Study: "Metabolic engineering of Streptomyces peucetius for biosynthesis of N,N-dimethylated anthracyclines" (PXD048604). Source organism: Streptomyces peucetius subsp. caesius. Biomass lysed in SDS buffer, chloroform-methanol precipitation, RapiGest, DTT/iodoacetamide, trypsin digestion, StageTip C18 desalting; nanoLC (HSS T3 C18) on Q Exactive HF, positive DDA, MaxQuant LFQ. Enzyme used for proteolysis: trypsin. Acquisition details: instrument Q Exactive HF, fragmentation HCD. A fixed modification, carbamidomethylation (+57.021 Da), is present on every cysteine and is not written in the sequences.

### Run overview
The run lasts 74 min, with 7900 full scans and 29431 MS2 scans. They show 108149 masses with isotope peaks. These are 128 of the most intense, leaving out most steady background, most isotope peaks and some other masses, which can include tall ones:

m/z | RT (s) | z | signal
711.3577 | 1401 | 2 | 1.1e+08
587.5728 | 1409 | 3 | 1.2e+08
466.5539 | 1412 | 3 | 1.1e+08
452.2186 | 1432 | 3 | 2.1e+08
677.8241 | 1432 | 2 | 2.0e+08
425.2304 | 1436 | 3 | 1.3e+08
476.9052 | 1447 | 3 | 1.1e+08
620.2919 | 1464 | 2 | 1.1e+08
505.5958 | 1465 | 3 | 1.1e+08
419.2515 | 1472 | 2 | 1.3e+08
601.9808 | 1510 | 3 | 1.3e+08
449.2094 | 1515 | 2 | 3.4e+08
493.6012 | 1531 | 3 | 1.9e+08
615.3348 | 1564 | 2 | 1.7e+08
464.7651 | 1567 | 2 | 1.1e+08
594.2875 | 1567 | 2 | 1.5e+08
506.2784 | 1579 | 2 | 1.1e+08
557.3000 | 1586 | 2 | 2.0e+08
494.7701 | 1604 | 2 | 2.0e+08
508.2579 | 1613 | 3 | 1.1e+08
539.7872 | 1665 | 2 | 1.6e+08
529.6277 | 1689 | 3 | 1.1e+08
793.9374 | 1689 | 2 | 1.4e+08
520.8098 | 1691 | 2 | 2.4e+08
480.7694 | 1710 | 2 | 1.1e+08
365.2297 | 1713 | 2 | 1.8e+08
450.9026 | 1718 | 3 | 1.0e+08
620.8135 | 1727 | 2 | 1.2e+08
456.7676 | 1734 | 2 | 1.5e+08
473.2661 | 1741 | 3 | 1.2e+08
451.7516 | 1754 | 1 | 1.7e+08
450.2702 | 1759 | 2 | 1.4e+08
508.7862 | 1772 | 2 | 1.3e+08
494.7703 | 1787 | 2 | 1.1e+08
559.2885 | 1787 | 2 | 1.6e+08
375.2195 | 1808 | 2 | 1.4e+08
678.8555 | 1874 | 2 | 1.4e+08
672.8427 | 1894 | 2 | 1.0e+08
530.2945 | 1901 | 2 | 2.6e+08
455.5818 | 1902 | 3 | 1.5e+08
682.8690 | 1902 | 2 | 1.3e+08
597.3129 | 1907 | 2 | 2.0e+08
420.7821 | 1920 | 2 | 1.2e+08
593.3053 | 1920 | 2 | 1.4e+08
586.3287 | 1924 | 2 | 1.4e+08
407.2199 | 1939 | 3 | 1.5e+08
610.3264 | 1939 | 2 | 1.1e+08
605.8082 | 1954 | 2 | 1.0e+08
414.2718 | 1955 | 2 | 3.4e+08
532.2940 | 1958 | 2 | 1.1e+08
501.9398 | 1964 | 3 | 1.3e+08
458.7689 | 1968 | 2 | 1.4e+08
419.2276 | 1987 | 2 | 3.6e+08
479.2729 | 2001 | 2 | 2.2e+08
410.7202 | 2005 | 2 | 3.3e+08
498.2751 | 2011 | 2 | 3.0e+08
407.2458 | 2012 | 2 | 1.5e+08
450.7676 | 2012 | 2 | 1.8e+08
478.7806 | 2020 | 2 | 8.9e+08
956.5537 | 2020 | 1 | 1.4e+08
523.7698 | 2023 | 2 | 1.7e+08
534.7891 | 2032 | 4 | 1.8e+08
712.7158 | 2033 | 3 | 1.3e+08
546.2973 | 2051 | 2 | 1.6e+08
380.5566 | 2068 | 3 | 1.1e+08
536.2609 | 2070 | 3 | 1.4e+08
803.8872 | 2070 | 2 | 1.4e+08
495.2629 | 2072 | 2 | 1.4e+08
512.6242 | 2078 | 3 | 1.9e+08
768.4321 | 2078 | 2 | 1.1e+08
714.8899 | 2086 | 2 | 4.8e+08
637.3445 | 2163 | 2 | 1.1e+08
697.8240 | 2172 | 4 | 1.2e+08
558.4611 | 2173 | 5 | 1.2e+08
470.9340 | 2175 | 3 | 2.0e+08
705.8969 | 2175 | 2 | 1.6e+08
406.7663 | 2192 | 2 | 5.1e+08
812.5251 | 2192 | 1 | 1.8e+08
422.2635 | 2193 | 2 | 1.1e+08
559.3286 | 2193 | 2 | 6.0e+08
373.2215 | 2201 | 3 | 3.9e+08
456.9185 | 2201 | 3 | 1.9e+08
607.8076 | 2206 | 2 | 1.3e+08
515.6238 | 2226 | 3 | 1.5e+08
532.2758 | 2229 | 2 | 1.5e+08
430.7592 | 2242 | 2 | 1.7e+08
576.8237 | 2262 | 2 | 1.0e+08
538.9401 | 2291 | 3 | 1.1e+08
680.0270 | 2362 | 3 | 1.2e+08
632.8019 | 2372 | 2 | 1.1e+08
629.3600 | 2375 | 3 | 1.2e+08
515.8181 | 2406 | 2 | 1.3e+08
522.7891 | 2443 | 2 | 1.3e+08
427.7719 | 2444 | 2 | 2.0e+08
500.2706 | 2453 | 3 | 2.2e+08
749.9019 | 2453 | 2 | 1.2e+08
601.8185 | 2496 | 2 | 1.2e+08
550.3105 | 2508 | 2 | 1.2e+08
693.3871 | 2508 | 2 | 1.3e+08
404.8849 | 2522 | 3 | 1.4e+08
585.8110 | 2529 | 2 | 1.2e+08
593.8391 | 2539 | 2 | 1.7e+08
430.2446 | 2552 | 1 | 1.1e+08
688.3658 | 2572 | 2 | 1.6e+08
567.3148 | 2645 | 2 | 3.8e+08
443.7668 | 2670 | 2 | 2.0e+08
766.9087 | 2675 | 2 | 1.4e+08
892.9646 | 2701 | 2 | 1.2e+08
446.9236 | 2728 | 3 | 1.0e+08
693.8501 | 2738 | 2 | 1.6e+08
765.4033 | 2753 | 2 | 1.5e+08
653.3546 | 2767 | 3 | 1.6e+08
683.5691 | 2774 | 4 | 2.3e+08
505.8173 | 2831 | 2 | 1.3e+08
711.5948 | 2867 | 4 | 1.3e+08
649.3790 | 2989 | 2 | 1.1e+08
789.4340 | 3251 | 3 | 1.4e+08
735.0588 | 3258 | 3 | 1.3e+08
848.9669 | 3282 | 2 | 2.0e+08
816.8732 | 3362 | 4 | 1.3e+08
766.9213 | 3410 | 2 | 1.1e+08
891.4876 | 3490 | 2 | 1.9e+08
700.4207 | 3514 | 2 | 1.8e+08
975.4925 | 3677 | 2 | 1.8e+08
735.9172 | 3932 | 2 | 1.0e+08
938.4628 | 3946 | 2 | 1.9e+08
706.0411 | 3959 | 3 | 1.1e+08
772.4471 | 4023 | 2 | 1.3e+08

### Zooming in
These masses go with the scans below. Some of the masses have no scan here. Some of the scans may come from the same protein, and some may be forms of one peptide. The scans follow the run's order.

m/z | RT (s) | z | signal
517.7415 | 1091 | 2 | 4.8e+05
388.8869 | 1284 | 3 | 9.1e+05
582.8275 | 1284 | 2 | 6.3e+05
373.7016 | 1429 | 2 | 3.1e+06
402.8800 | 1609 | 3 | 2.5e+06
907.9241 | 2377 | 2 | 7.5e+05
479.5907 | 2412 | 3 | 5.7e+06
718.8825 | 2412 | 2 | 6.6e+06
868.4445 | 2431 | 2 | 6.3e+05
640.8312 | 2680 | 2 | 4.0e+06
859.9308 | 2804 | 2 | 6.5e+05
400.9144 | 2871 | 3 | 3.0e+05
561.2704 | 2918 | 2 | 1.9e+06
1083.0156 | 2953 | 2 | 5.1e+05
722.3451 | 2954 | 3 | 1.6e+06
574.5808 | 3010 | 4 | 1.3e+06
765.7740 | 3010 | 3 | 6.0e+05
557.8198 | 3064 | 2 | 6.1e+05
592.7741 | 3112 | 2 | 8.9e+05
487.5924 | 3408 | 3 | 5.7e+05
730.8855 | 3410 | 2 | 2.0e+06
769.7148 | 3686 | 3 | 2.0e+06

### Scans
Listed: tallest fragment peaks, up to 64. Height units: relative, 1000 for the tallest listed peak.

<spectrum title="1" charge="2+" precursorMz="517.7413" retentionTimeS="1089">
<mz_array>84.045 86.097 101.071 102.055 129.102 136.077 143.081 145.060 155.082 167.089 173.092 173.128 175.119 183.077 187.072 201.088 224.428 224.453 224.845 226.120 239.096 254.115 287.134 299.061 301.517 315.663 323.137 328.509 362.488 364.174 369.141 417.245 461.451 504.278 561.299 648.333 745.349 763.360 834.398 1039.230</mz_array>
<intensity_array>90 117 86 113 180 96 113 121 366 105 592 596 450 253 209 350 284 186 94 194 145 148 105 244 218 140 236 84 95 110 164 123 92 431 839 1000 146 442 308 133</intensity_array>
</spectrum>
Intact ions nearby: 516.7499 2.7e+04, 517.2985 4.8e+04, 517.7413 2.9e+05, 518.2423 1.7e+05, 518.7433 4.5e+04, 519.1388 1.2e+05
Identified fragments:
175.119 y1 +R
417.245 y3 +LE
504.278 y4 +S
561.299 y5 +G
648.333 y6 +S
763.360 y7 +D
834.398 y8 +A
201.088 b2 +EA
287.134 y2-17
315.663 y6-18^2
745.349 y7-18
183.077 b2-18
254.115 b3-18
369.141 b4-18
102.055 a1
173.092 a2
143.081 internal-AA
145.060 internal-SG
187.072 internal-AD
84.045 imm E-18
86.097 imm L/I
Putative peptide: EAADSGSLER
Probability correct: 0.99
Source protein: Adenosine deaminase (add, A0ABY6IAL5)

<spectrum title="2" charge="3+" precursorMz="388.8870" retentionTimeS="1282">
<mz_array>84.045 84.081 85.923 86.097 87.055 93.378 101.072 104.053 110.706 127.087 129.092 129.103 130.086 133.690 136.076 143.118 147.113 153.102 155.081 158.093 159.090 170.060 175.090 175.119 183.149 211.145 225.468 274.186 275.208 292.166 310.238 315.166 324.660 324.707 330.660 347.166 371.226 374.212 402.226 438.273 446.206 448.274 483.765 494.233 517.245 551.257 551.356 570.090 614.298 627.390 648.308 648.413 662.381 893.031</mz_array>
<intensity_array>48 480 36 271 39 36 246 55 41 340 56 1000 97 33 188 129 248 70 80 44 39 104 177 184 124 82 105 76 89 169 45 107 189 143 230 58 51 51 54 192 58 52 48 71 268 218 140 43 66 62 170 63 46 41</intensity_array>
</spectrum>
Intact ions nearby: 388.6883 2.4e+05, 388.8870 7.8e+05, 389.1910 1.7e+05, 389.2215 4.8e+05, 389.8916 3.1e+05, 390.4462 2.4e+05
Identified fragments:
147.113 y1 +K
275.208 y2 +K
438.273 y3 +Y
551.356 y4 +L
648.413 y5 +P
324.707 y5^2
517.245 b5
614.298 b6 +P
129.103 y1-18
130.086 y1-17
175.090 a2
315.166 internal-KAD
446.206 internal-MKAD
84.081 imm K-17
86.097 imm L/I
104.053 imm M
136.076 imm Y
Putative peptide: AMKADPLYKK
Probability correct: 0.99

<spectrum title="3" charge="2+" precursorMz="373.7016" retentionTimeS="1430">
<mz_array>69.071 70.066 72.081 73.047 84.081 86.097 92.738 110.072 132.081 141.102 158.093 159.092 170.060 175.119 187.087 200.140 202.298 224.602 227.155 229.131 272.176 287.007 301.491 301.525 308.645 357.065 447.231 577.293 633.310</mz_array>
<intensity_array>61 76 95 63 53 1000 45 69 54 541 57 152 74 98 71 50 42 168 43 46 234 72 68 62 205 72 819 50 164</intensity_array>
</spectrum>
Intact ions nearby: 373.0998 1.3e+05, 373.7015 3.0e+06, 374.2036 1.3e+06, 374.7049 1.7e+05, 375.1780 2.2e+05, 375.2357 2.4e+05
Identified fragments:
175.119 y1 +R
447.231 y5
633.310 y6 +W
158.093 y1-17
229.131 y2-17
308.645 y6-17^2
272.176 a2
86.097 imm L/I
159.092 imm W
Putative peptide: IWGGSAR
Probability correct: 0.65

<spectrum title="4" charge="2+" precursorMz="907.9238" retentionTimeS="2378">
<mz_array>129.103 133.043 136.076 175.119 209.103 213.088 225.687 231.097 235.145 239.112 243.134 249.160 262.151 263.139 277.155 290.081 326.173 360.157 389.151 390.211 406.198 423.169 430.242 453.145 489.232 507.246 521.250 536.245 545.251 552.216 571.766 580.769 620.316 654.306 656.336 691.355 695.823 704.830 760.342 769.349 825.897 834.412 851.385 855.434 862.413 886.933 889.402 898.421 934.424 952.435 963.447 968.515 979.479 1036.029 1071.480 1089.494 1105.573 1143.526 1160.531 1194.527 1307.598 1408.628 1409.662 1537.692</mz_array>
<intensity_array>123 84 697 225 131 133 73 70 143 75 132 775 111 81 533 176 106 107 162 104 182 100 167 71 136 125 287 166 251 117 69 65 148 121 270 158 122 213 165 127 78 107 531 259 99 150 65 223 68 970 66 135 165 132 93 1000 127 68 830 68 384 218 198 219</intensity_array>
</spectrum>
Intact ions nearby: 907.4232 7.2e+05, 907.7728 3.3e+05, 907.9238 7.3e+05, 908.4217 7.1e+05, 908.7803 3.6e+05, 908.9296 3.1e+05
Identified fragments:
175.119 y1 +R
262.151 y2 +S
390.211 y3 +Q
521.250 y4 +M
620.316 y5 +V
691.355 y6 +A
851.385 y7 +C
952.435 y8 +T
1089.494 y9 +H
545.251 y9^2
1160.531 y10 +A
580.769 y10^2
1307.598 y11 +F
704.830 y12^2 +T
1537.692 y13 +E
769.349 y13^2
825.897 y14^2 +L
277.155 b2 +YL
406.198 b3 +E
507.246 b4 +T
862.413 b7 +FAH
1194.527 b10 +TCA
934.424 y8-18
1071.480 y9-18
536.245 y9-18^2
571.766 y10-18^2
695.823 y12-18^2
760.342 y13-18^2
489.232 b4-18
249.160 a2
834.412 a7
898.421 precursor-18^2
209.103 internal-AH
213.088 internal-ET-18
231.097 internal-ET
239.112 internal-HT
243.134 internal-LE
133.043 imm C(cam)
136.076 imm Y
Putative peptide: YLETFAHTCAVMQSR picked at isotope +1
Probability correct: 0.99
Source protein: Adenosine deaminase (add, A0ABY6IAL5)

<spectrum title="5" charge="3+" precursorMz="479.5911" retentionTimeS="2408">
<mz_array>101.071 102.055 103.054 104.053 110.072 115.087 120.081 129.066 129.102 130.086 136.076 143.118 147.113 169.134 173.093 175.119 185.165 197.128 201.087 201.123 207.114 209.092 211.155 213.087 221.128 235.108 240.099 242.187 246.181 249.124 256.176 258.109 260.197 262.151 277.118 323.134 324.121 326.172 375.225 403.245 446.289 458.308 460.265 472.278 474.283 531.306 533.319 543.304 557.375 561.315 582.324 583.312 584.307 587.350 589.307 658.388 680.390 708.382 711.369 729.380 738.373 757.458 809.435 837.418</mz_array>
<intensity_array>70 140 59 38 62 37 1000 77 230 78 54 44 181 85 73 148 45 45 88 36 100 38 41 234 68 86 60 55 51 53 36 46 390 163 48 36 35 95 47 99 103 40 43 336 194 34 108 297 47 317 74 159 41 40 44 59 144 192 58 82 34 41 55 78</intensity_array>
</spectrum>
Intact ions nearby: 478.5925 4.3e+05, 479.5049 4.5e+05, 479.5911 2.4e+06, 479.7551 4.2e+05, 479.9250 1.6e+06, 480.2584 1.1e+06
Identified fragments:
147.113 y1 +K
260.197 y2 +L
375.225 y3 +D
472.278 y4 +P
729.380 y6 +EQ
256.176 b2 +RV
403.245 b3 +F
474.283 b4 +A
561.315 b5 +S
708.382 b6 +F
129.102 y1-18
130.086 y1-17
242.187 y2-18
582.324 y5-18
583.312 y5-17
711.369 y6-18
120.081 b2-17^2
543.304 b5-18
446.289 a4
533.319 a5
680.390 a6
207.114 internal-SF-28
213.087 internal-PD
235.108 internal-SF
240.099 internal-EQ-18
249.124 internal-FE-28
258.109 internal-EQ
277.118 internal-FE
326.172 internal-PDL
101.071 imm Q
102.055 imm E
Putative peptide: RVFASFEQPDLK
Probability correct: 0.99
Source protein: Aminopeptidase N (pepN, A0ABY6I568)

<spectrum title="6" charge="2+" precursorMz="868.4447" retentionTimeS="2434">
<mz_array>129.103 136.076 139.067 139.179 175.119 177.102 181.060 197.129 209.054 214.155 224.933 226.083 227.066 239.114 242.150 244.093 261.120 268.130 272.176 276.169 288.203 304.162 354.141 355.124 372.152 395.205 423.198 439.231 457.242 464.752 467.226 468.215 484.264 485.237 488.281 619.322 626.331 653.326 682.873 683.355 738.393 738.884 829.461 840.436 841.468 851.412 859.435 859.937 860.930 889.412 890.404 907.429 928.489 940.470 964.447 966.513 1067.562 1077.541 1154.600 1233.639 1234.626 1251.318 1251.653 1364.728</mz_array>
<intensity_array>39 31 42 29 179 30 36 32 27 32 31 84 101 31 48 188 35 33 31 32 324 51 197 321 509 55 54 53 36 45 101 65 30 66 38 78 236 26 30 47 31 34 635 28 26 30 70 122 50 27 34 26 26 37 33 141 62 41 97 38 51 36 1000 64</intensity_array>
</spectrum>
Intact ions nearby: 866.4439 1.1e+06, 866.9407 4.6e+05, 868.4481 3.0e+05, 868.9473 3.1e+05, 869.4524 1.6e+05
Identified fragments:
175.119 y1 +R
288.203 y2 +I
488.281 y4 +AE
619.322 y5 +M
829.461 y7 +PI
966.513 y8 +H
1067.562 y9 +T
1154.600 y10 +S
1251.653 y11 +P
626.331 y11^2
1364.728 y12 +L
682.873 y12^2
244.093 b2 +QD
372.152 b3 +Q
485.237 b4 +L
907.429 b8
1233.639 y11-18
1234.626 y11-17
738.393 y13-17^2
226.083 b2-18
227.066 b2-17
354.141 b3-18
355.124 b3-17
467.226 b4-18
889.412 b8-18
890.404 b8-17
457.242 a4
859.435 precursor-18^2
859.937 precursor-17^2
214.155 internal-QL-28
239.114 internal-TH
242.150 internal-QL
423.198 internal-PSTH
Putative peptide: QDQLPSTHPIMAEIR
Probability correct: 0.99
Source protein: Aminopeptidase N (pepN, A0ABY6I568)

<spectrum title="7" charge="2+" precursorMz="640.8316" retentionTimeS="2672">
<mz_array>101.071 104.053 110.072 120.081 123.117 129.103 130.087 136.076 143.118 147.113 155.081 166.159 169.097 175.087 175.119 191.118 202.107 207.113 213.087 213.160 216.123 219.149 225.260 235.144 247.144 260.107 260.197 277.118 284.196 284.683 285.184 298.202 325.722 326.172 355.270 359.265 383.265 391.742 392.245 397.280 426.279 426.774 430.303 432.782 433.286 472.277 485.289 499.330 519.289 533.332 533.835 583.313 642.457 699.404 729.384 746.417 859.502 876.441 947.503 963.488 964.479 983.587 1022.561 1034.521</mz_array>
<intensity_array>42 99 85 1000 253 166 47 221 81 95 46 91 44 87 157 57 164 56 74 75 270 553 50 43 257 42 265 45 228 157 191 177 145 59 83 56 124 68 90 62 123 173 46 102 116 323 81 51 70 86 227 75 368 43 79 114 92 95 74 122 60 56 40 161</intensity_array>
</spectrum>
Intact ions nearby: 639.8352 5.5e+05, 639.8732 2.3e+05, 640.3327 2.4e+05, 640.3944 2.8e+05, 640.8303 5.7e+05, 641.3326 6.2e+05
Relative to scan 5, the neutral mass is about 156.10 Da lighter. The peaks in common include scan 5's y1, y2, y4 and y6. Moved by the same mass: scan 5's b3 to 247.144 (b2 here).
Identified fragments:
147.113 y1 +K
260.197 y2 +L
472.277 y4 +PD
729.384 y6 +EQ
876.441 y7 +F
963.488 y8 +S
1034.521 y9 +A
247.144 b2 +VF
129.103 y1-18
130.087 y1-17
583.313 y5-17
219.149 a2
326.172 internal-PDL
101.071 imm Q
120.081 imm F
Putative peptide: VFASFEQPDLK
Probability correct: 0.99
Source protein: Aminopeptidase N (pepN, A0ABY6I568)

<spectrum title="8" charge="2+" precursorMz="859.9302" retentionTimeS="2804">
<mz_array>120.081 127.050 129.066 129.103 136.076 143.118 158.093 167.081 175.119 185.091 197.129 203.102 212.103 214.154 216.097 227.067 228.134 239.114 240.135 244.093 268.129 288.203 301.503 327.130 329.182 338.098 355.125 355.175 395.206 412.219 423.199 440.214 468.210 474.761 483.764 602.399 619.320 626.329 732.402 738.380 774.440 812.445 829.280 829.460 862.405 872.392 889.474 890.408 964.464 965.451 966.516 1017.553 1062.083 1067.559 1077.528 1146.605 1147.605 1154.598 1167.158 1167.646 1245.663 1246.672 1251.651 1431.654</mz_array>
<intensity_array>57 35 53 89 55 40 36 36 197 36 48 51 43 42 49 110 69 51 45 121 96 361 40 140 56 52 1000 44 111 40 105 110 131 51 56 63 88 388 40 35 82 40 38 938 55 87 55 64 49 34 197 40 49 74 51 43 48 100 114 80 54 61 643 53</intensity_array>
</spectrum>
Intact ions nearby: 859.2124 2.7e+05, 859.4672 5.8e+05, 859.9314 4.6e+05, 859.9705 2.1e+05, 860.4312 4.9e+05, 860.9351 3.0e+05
Relative to scan 6, the neutral mass is about 17.03 Da lighter. Recurring here: scan 6's y2, y5, y7, y8, y9, y10, y11 and y11^2. Moved by the same mass: that scan's b2 to 227.067, b3 to 355.125, b4 to 468.210, b8 to 890.408.
Identified fragments:
175.119 y1 +R
288.203 y2 +I
619.320 y5 +MAE
732.402 y6 +I
829.460 y7 +P
966.516 y8 +H
483.764 y8^2
1067.559 y9 +T
1154.598 y10 +S
1251.651 y11 +P
626.329 y11^2
227.067 b2 +[Gln->pyro-Glu]-QD
355.125 b3 +Q
468.210 b4 +L
890.408 b8
1431.654 b13
158.093 y1-17
474.761 y8-18^2
738.380 y13-17^2
338.098 b3-17
872.392 b8-18
327.130 a3
440.214 a4
862.405 a8
167.081 internal-PS-18
185.091 internal-PS
216.097 internal-DQ-28
239.114 internal-TH
244.093 internal-DQ
423.199 internal-PSTH
Putative peptide: [Gln->pyro-Glu]-QDQLPSTHPIMAEIR
Probability correct: 0.99
Source protein: Aminopeptidase N (pepN, A0ABY6I568)

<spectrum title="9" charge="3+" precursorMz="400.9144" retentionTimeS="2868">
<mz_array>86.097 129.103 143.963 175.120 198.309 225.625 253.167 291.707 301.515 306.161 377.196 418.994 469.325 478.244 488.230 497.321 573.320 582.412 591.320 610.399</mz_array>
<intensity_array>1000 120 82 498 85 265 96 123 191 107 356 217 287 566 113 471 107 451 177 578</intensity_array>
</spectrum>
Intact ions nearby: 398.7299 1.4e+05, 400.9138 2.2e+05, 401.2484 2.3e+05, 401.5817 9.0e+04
Identified fragments:
175.120 y1 +R
306.161 y2 +M
377.196 y3 +A
478.244 y4 +T
591.320 y5 +L
497.321 b5
610.399 b6 +L
573.320 y5-18
253.167 b2-17
469.325 a5
582.412 a6
86.097 imm L/I
Putative peptide: IRVGALLTAMR
Probability correct: 0.99
Source protein: Adenosine deaminase (add, A0ABY6IAL5)

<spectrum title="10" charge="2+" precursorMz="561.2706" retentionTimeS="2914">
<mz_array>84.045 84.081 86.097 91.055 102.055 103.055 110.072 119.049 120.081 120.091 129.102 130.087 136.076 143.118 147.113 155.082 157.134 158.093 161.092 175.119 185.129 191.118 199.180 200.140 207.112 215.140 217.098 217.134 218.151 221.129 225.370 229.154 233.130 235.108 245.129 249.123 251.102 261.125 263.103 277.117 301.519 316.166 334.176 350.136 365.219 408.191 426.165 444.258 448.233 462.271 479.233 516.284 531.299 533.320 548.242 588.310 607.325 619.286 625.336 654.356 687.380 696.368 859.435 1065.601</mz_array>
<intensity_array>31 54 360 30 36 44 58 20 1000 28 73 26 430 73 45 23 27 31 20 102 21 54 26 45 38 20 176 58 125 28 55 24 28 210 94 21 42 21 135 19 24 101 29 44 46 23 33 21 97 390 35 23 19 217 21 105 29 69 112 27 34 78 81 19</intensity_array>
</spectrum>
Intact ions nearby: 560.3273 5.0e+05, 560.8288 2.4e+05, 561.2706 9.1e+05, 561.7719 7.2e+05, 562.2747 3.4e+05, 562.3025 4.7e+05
Identified fragments:
147.113 y1 +K
218.151 y2 +A
365.219 y3 +F
462.271 y4 +P
625.336 y5 +Y
696.368 y6 +A
859.435 y7 +Y
263.103 b2 +FD
426.165 b3 +Y
129.102 y1-18
130.087 y1-17
200.140 y2-18
444.258 y4-18
235.108 a2
217.134 internal-PF-28
233.130 internal-YP-28
245.129 internal-PF
261.125 internal-YP
316.166 internal-PFA
350.136 internal-DYA
408.191 internal-YPF
84.081 imm K-17
120.081 imm F
136.076 imm Y
Putative peptide: FDYAYPFAK
Probability correct: 0.99
Source protein: Aminopeptidase N (pepN, A0ABY6I568)

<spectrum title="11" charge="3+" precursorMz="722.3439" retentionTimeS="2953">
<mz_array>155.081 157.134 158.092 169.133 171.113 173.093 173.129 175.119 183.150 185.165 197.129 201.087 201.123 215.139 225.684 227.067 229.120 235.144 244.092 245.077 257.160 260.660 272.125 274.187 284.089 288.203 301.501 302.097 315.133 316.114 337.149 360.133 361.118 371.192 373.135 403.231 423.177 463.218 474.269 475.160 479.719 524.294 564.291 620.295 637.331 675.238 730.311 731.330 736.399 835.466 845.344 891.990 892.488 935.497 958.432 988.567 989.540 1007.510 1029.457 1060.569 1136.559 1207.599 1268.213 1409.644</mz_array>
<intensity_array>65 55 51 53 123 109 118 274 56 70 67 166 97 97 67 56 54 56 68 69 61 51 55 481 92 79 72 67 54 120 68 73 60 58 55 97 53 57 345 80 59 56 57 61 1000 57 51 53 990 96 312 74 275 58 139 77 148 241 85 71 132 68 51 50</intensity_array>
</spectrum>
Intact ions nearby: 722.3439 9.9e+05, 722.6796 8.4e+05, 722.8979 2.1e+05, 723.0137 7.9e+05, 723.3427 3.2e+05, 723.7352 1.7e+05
Identified fragments:
175.119 y1 +R
274.187 y2 +V
403.231 y3 +E
474.269 y4 +A
637.331 y5 +Y
736.399 y6 +V
835.466 y7 +V
892.488 y8 +G
1007.510 y9 +D
1136.559 y10 +E
1207.599 y11 +A
171.113 b2 +VA
371.192 b4 +AE
730.311 b7 +CAQ
845.344 b8 +D
958.432 b9 +L
1029.457 b10 +A
158.092 y1-17
257.160 y2-17
173.093 internal-AE-28
201.087 internal-AE
201.123 internal-DL-28
227.067 internal-ED-18
229.120 internal-DL
244.092 internal-QD
245.077 internal-ED
272.125 internal-AAE
284.089 internal-EDG-18
302.097 internal-EDG
315.133 internal-AQD
316.114 internal-AED
360.133 internal-CAQ
361.118 internal-AEC
373.135 internal-AEDG
463.218 internal-VYAE
475.160 internal-CAQD
Putative peptide: VAAECAQDLAEDGVVYAEVR
Probability correct: 0.99
Source protein: Adenosine deaminase (add, A0ABY6IAL5)

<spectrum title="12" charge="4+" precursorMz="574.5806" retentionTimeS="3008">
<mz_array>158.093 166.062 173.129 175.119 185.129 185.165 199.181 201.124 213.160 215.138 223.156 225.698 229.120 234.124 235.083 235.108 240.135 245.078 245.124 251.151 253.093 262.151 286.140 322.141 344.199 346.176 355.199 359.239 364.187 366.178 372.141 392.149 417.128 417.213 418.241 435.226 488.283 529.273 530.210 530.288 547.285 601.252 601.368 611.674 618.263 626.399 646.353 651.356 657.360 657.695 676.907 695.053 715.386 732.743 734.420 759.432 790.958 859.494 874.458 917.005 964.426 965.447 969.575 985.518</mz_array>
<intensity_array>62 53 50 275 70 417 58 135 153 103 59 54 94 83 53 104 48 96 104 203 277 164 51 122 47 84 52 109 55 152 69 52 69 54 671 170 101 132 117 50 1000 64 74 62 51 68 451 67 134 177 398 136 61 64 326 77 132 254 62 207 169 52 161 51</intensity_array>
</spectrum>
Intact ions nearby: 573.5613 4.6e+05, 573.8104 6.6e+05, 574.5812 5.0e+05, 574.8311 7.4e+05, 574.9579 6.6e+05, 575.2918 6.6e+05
Identified fragments:
175.119 y1 +R
359.239 y3 +LA
488.283 y4 +E
601.368 y5 +I
969.575 y9
676.907 y13^2
734.420 y14^2 +D
790.958 y15^2 +L
859.494 y16^2 +H
917.005 y17^2 +D
611.674 y17^3
985.518 y18^2 +H
657.360 y18^3
695.053 y19^3 +L
732.743 y20^3 +L
213.160 b2 +VL
715.386 b6
529.273 b10^2
646.353 b18^3
158.093 y1-17
185.165 a2
185.129 internal-LA
215.138 internal-TI
223.156 internal-LH-28
229.120 internal-LD
251.151 internal-LH
253.093 internal-HD
286.140 internal-LDG
366.178 internal-LHD
657.695 y18^3 isotope
Putative peptide: VLLHDHLDGGLRPGTIIELAR
Probability correct: 0.99
Source protein: Adenosine deaminase (add, A0ABY6IAL5)
Probable second peptide in the scan: LSYALGDEDLVEGVSR, 3+, precursor 574.96. Ions: b2 201.124, y2 262.151, b3 364.187, y4 418.241, b4 435.226, y5 547.285, y7 759.432, b9 964.426

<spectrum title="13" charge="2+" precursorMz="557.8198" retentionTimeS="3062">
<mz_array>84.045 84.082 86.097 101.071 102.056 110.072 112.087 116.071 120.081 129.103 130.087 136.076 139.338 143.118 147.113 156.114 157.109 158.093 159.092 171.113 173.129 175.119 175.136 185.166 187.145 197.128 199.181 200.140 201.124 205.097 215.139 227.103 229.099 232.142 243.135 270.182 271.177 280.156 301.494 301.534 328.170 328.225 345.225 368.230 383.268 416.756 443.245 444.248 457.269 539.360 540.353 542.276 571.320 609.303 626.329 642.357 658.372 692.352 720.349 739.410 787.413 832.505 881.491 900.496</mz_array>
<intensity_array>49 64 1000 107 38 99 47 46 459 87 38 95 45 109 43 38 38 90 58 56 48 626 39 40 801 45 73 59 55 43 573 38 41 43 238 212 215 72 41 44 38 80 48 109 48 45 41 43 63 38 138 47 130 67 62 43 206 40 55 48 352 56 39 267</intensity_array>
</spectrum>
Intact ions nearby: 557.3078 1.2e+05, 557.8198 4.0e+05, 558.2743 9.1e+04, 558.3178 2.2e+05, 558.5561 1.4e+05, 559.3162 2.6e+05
Identified fragments:
175.119 y1 +R
232.142 y2 +G
280.156 y5^2 +PMV
658.372 y6 +V
787.413 y7 +E
900.496 y8 +I
215.139 b2 +TL
328.225 b3 +I
457.269 b4 +E
157.109 y1-18
158.093 y1-17
542.276 y5-17
197.128 b2-18
187.145 a2
229.099 internal-PM
243.135 internal-IE
328.170 internal-VPM
84.045 imm E-18
86.097 imm L/I
102.056 imm E
112.087 imm R-17
Putative peptide: TLIEVPMVGR
Probability correct: 0.99

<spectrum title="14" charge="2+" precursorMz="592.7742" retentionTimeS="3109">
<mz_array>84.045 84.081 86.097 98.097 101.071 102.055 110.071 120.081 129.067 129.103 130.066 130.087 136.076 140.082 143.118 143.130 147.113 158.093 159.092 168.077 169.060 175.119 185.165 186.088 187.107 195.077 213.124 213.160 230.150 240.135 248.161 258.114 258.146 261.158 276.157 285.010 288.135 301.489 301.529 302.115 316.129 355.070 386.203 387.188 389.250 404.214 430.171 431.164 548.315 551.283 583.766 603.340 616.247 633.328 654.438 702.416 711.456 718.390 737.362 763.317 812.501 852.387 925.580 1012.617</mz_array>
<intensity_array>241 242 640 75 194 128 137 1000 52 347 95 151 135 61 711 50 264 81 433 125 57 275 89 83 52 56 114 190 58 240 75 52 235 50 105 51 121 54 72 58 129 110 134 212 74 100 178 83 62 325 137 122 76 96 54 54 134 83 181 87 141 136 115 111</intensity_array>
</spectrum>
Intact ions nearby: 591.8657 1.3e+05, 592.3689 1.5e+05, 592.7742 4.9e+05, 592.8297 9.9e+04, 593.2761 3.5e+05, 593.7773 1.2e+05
Identified fragments:
147.113 y1 +K
276.157 y2 +E
404.214 y3 +Q
551.283 y4 +F
737.362 y5 +W
852.387 y6 +D
186.088 b2 +QG
129.103 y1-18
130.087 y1-17
258.146 y2-18
386.203 y3-18
387.188 y3-17
168.077 b2-18
169.060 b2-17
316.129 b3-17
430.171 b4-18
616.247 b5-18
763.317 b6-18
101.071 a1
158.093 a2
583.766 precursor-18^2
302.115 internal-DW
84.045 imm E-18
84.081 imm K-17
102.055 imm E
120.081 imm F
159.092 imm W
Putative peptide: QGFDWFQEK
Probability correct: 0.99
Source protein: Aminopeptidase N (pepN, A0ABY6I568)

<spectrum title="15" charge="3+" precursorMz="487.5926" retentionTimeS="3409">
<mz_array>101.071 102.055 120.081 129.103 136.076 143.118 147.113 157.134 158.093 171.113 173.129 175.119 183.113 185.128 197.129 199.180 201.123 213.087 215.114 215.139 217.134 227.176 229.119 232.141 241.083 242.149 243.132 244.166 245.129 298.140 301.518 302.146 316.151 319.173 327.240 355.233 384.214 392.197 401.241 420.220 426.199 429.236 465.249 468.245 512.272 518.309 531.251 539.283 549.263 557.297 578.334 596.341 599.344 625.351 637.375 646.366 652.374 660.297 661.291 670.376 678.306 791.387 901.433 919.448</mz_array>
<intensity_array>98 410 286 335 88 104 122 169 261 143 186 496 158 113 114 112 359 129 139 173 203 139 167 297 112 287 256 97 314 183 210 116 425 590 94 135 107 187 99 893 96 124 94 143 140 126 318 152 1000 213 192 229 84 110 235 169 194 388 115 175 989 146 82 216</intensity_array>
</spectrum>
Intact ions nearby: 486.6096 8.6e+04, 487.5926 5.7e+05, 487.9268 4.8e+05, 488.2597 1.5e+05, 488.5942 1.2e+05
Identified fragments:
175.119 y1 +R
232.141 y2 +G
319.173 y3 +S
420.220 y4 +T
549.263 y5 +E
678.306 y6 +E
791.387 y7 +L
919.448 y9 +GA
201.123 b2 +LS
316.151 b3 +D
429.236 b4 +L
599.344 b6 +LG
670.376 b7 +A
158.093 y1-17
215.114 y2-17
302.146 y3-17
531.251 y5-18
660.297 y6-18
901.433 y9-18
183.113 b2-18
298.140 b3-18
652.374 b7-18
173.129 a2
401.241 a4
143.118 internal-LG-28
157.134 internal-AL-28
171.113 internal-LG
185.128 internal-AL
199.180 internal-LL-28
215.139 internal-LE-28
227.176 internal-LL
229.119 internal-DL
242.149 internal-LGA
243.132 internal-LE
355.233 internal-LLGA
102.055 imm E
Putative peptide: LSDLLGALEETSGR
Probability correct: 0.99
Source protein: Aminopeptidase N (pepN, A0ABY6I568)

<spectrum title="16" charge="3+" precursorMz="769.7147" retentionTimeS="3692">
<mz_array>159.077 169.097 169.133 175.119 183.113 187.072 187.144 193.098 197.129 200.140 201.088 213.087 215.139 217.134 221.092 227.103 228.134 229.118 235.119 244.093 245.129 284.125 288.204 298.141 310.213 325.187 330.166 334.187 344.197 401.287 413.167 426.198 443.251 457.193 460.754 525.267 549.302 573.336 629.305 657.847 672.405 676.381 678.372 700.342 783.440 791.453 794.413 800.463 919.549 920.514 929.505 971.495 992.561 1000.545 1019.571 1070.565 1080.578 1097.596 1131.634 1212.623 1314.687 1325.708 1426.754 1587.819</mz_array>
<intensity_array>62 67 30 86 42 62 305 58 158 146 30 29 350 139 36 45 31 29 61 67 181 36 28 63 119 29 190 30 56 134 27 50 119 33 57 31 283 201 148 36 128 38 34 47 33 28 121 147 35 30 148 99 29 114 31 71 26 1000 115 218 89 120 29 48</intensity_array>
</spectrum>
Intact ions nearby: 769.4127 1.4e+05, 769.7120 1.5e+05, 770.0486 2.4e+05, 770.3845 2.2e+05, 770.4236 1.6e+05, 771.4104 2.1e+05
Identified fragments:
175.119 y1 +R
678.372 y5
791.453 y6 +L
919.549 y7 +K
1131.634 y9 +PD
1587.819 y13
794.413 y13^2
187.072 b2 +DA
244.093 b3 +G
159.077 a2
Putative peptide: DAGYEALPETEPDKLGIWFR
Probability correct: 0.90
Source protein: Adenosine deaminase (add, A0ABY6IAL5)

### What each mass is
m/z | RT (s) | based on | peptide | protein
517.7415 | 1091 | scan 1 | EAADSGSLER | add
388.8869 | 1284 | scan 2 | AMKADPLYKK | -
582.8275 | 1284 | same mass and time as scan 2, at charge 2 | AMKADPLYKK | -
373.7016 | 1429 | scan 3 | IWGGSAR (uncertain) | -
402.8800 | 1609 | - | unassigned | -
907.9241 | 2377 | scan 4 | YLETFAHTCAVMQSR picked at isotope +1 | add
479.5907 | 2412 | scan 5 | RVFASFEQPDLK | pepN
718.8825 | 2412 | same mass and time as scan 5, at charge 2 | RVFASFEQPDLK | pepN
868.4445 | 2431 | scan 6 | QDQLPSTHPIMAEIR | pepN
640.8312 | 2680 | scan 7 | VFASFEQPDLK | pepN
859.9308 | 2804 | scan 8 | [Gln->pyro-Glu]-QDQLPSTHPIMAEIR | pepN
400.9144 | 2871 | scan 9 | IRVGALLTAMR | add
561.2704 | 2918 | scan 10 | FDYAYPFAK | pepN
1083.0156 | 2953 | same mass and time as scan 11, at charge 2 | VAAECAQDLAEDGVVYAEVR | add
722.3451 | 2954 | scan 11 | VAAECAQDLAEDGVVYAEVR | add
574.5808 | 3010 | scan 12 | VLLHDHLDGGLRPGTIIELAR | add
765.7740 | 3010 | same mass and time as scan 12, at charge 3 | VLLHDHLDGGLRPGTIIELAR | add
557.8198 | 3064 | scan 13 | TLIEVPMVGR | -
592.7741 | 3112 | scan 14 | QGFDWFQEK | pepN
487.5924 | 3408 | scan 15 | LSDLLGALEETSGR | pepN
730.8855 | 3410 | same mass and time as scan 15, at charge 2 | LSDLLGALEETSGR | pepN
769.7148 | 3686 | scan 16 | DAGYEALPETEPDKLGIWFR | add

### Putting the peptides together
- Scans 1, 4, 9, 11, 12 and 16: 6 peptides of Adenosine deaminase (add, A0ABY6IAL5). These scans cover residues 20-85, 91-110 and 148-158 of its 378 residues.
- Scans 5, 6, 7, 8, 10, 14 and 15: 6 peptides of Aminopeptidase N (pepN, A0ABY6I568). These scans cover residues 136-147, 235-252, 358-372 and 423-436 of its 856 residues.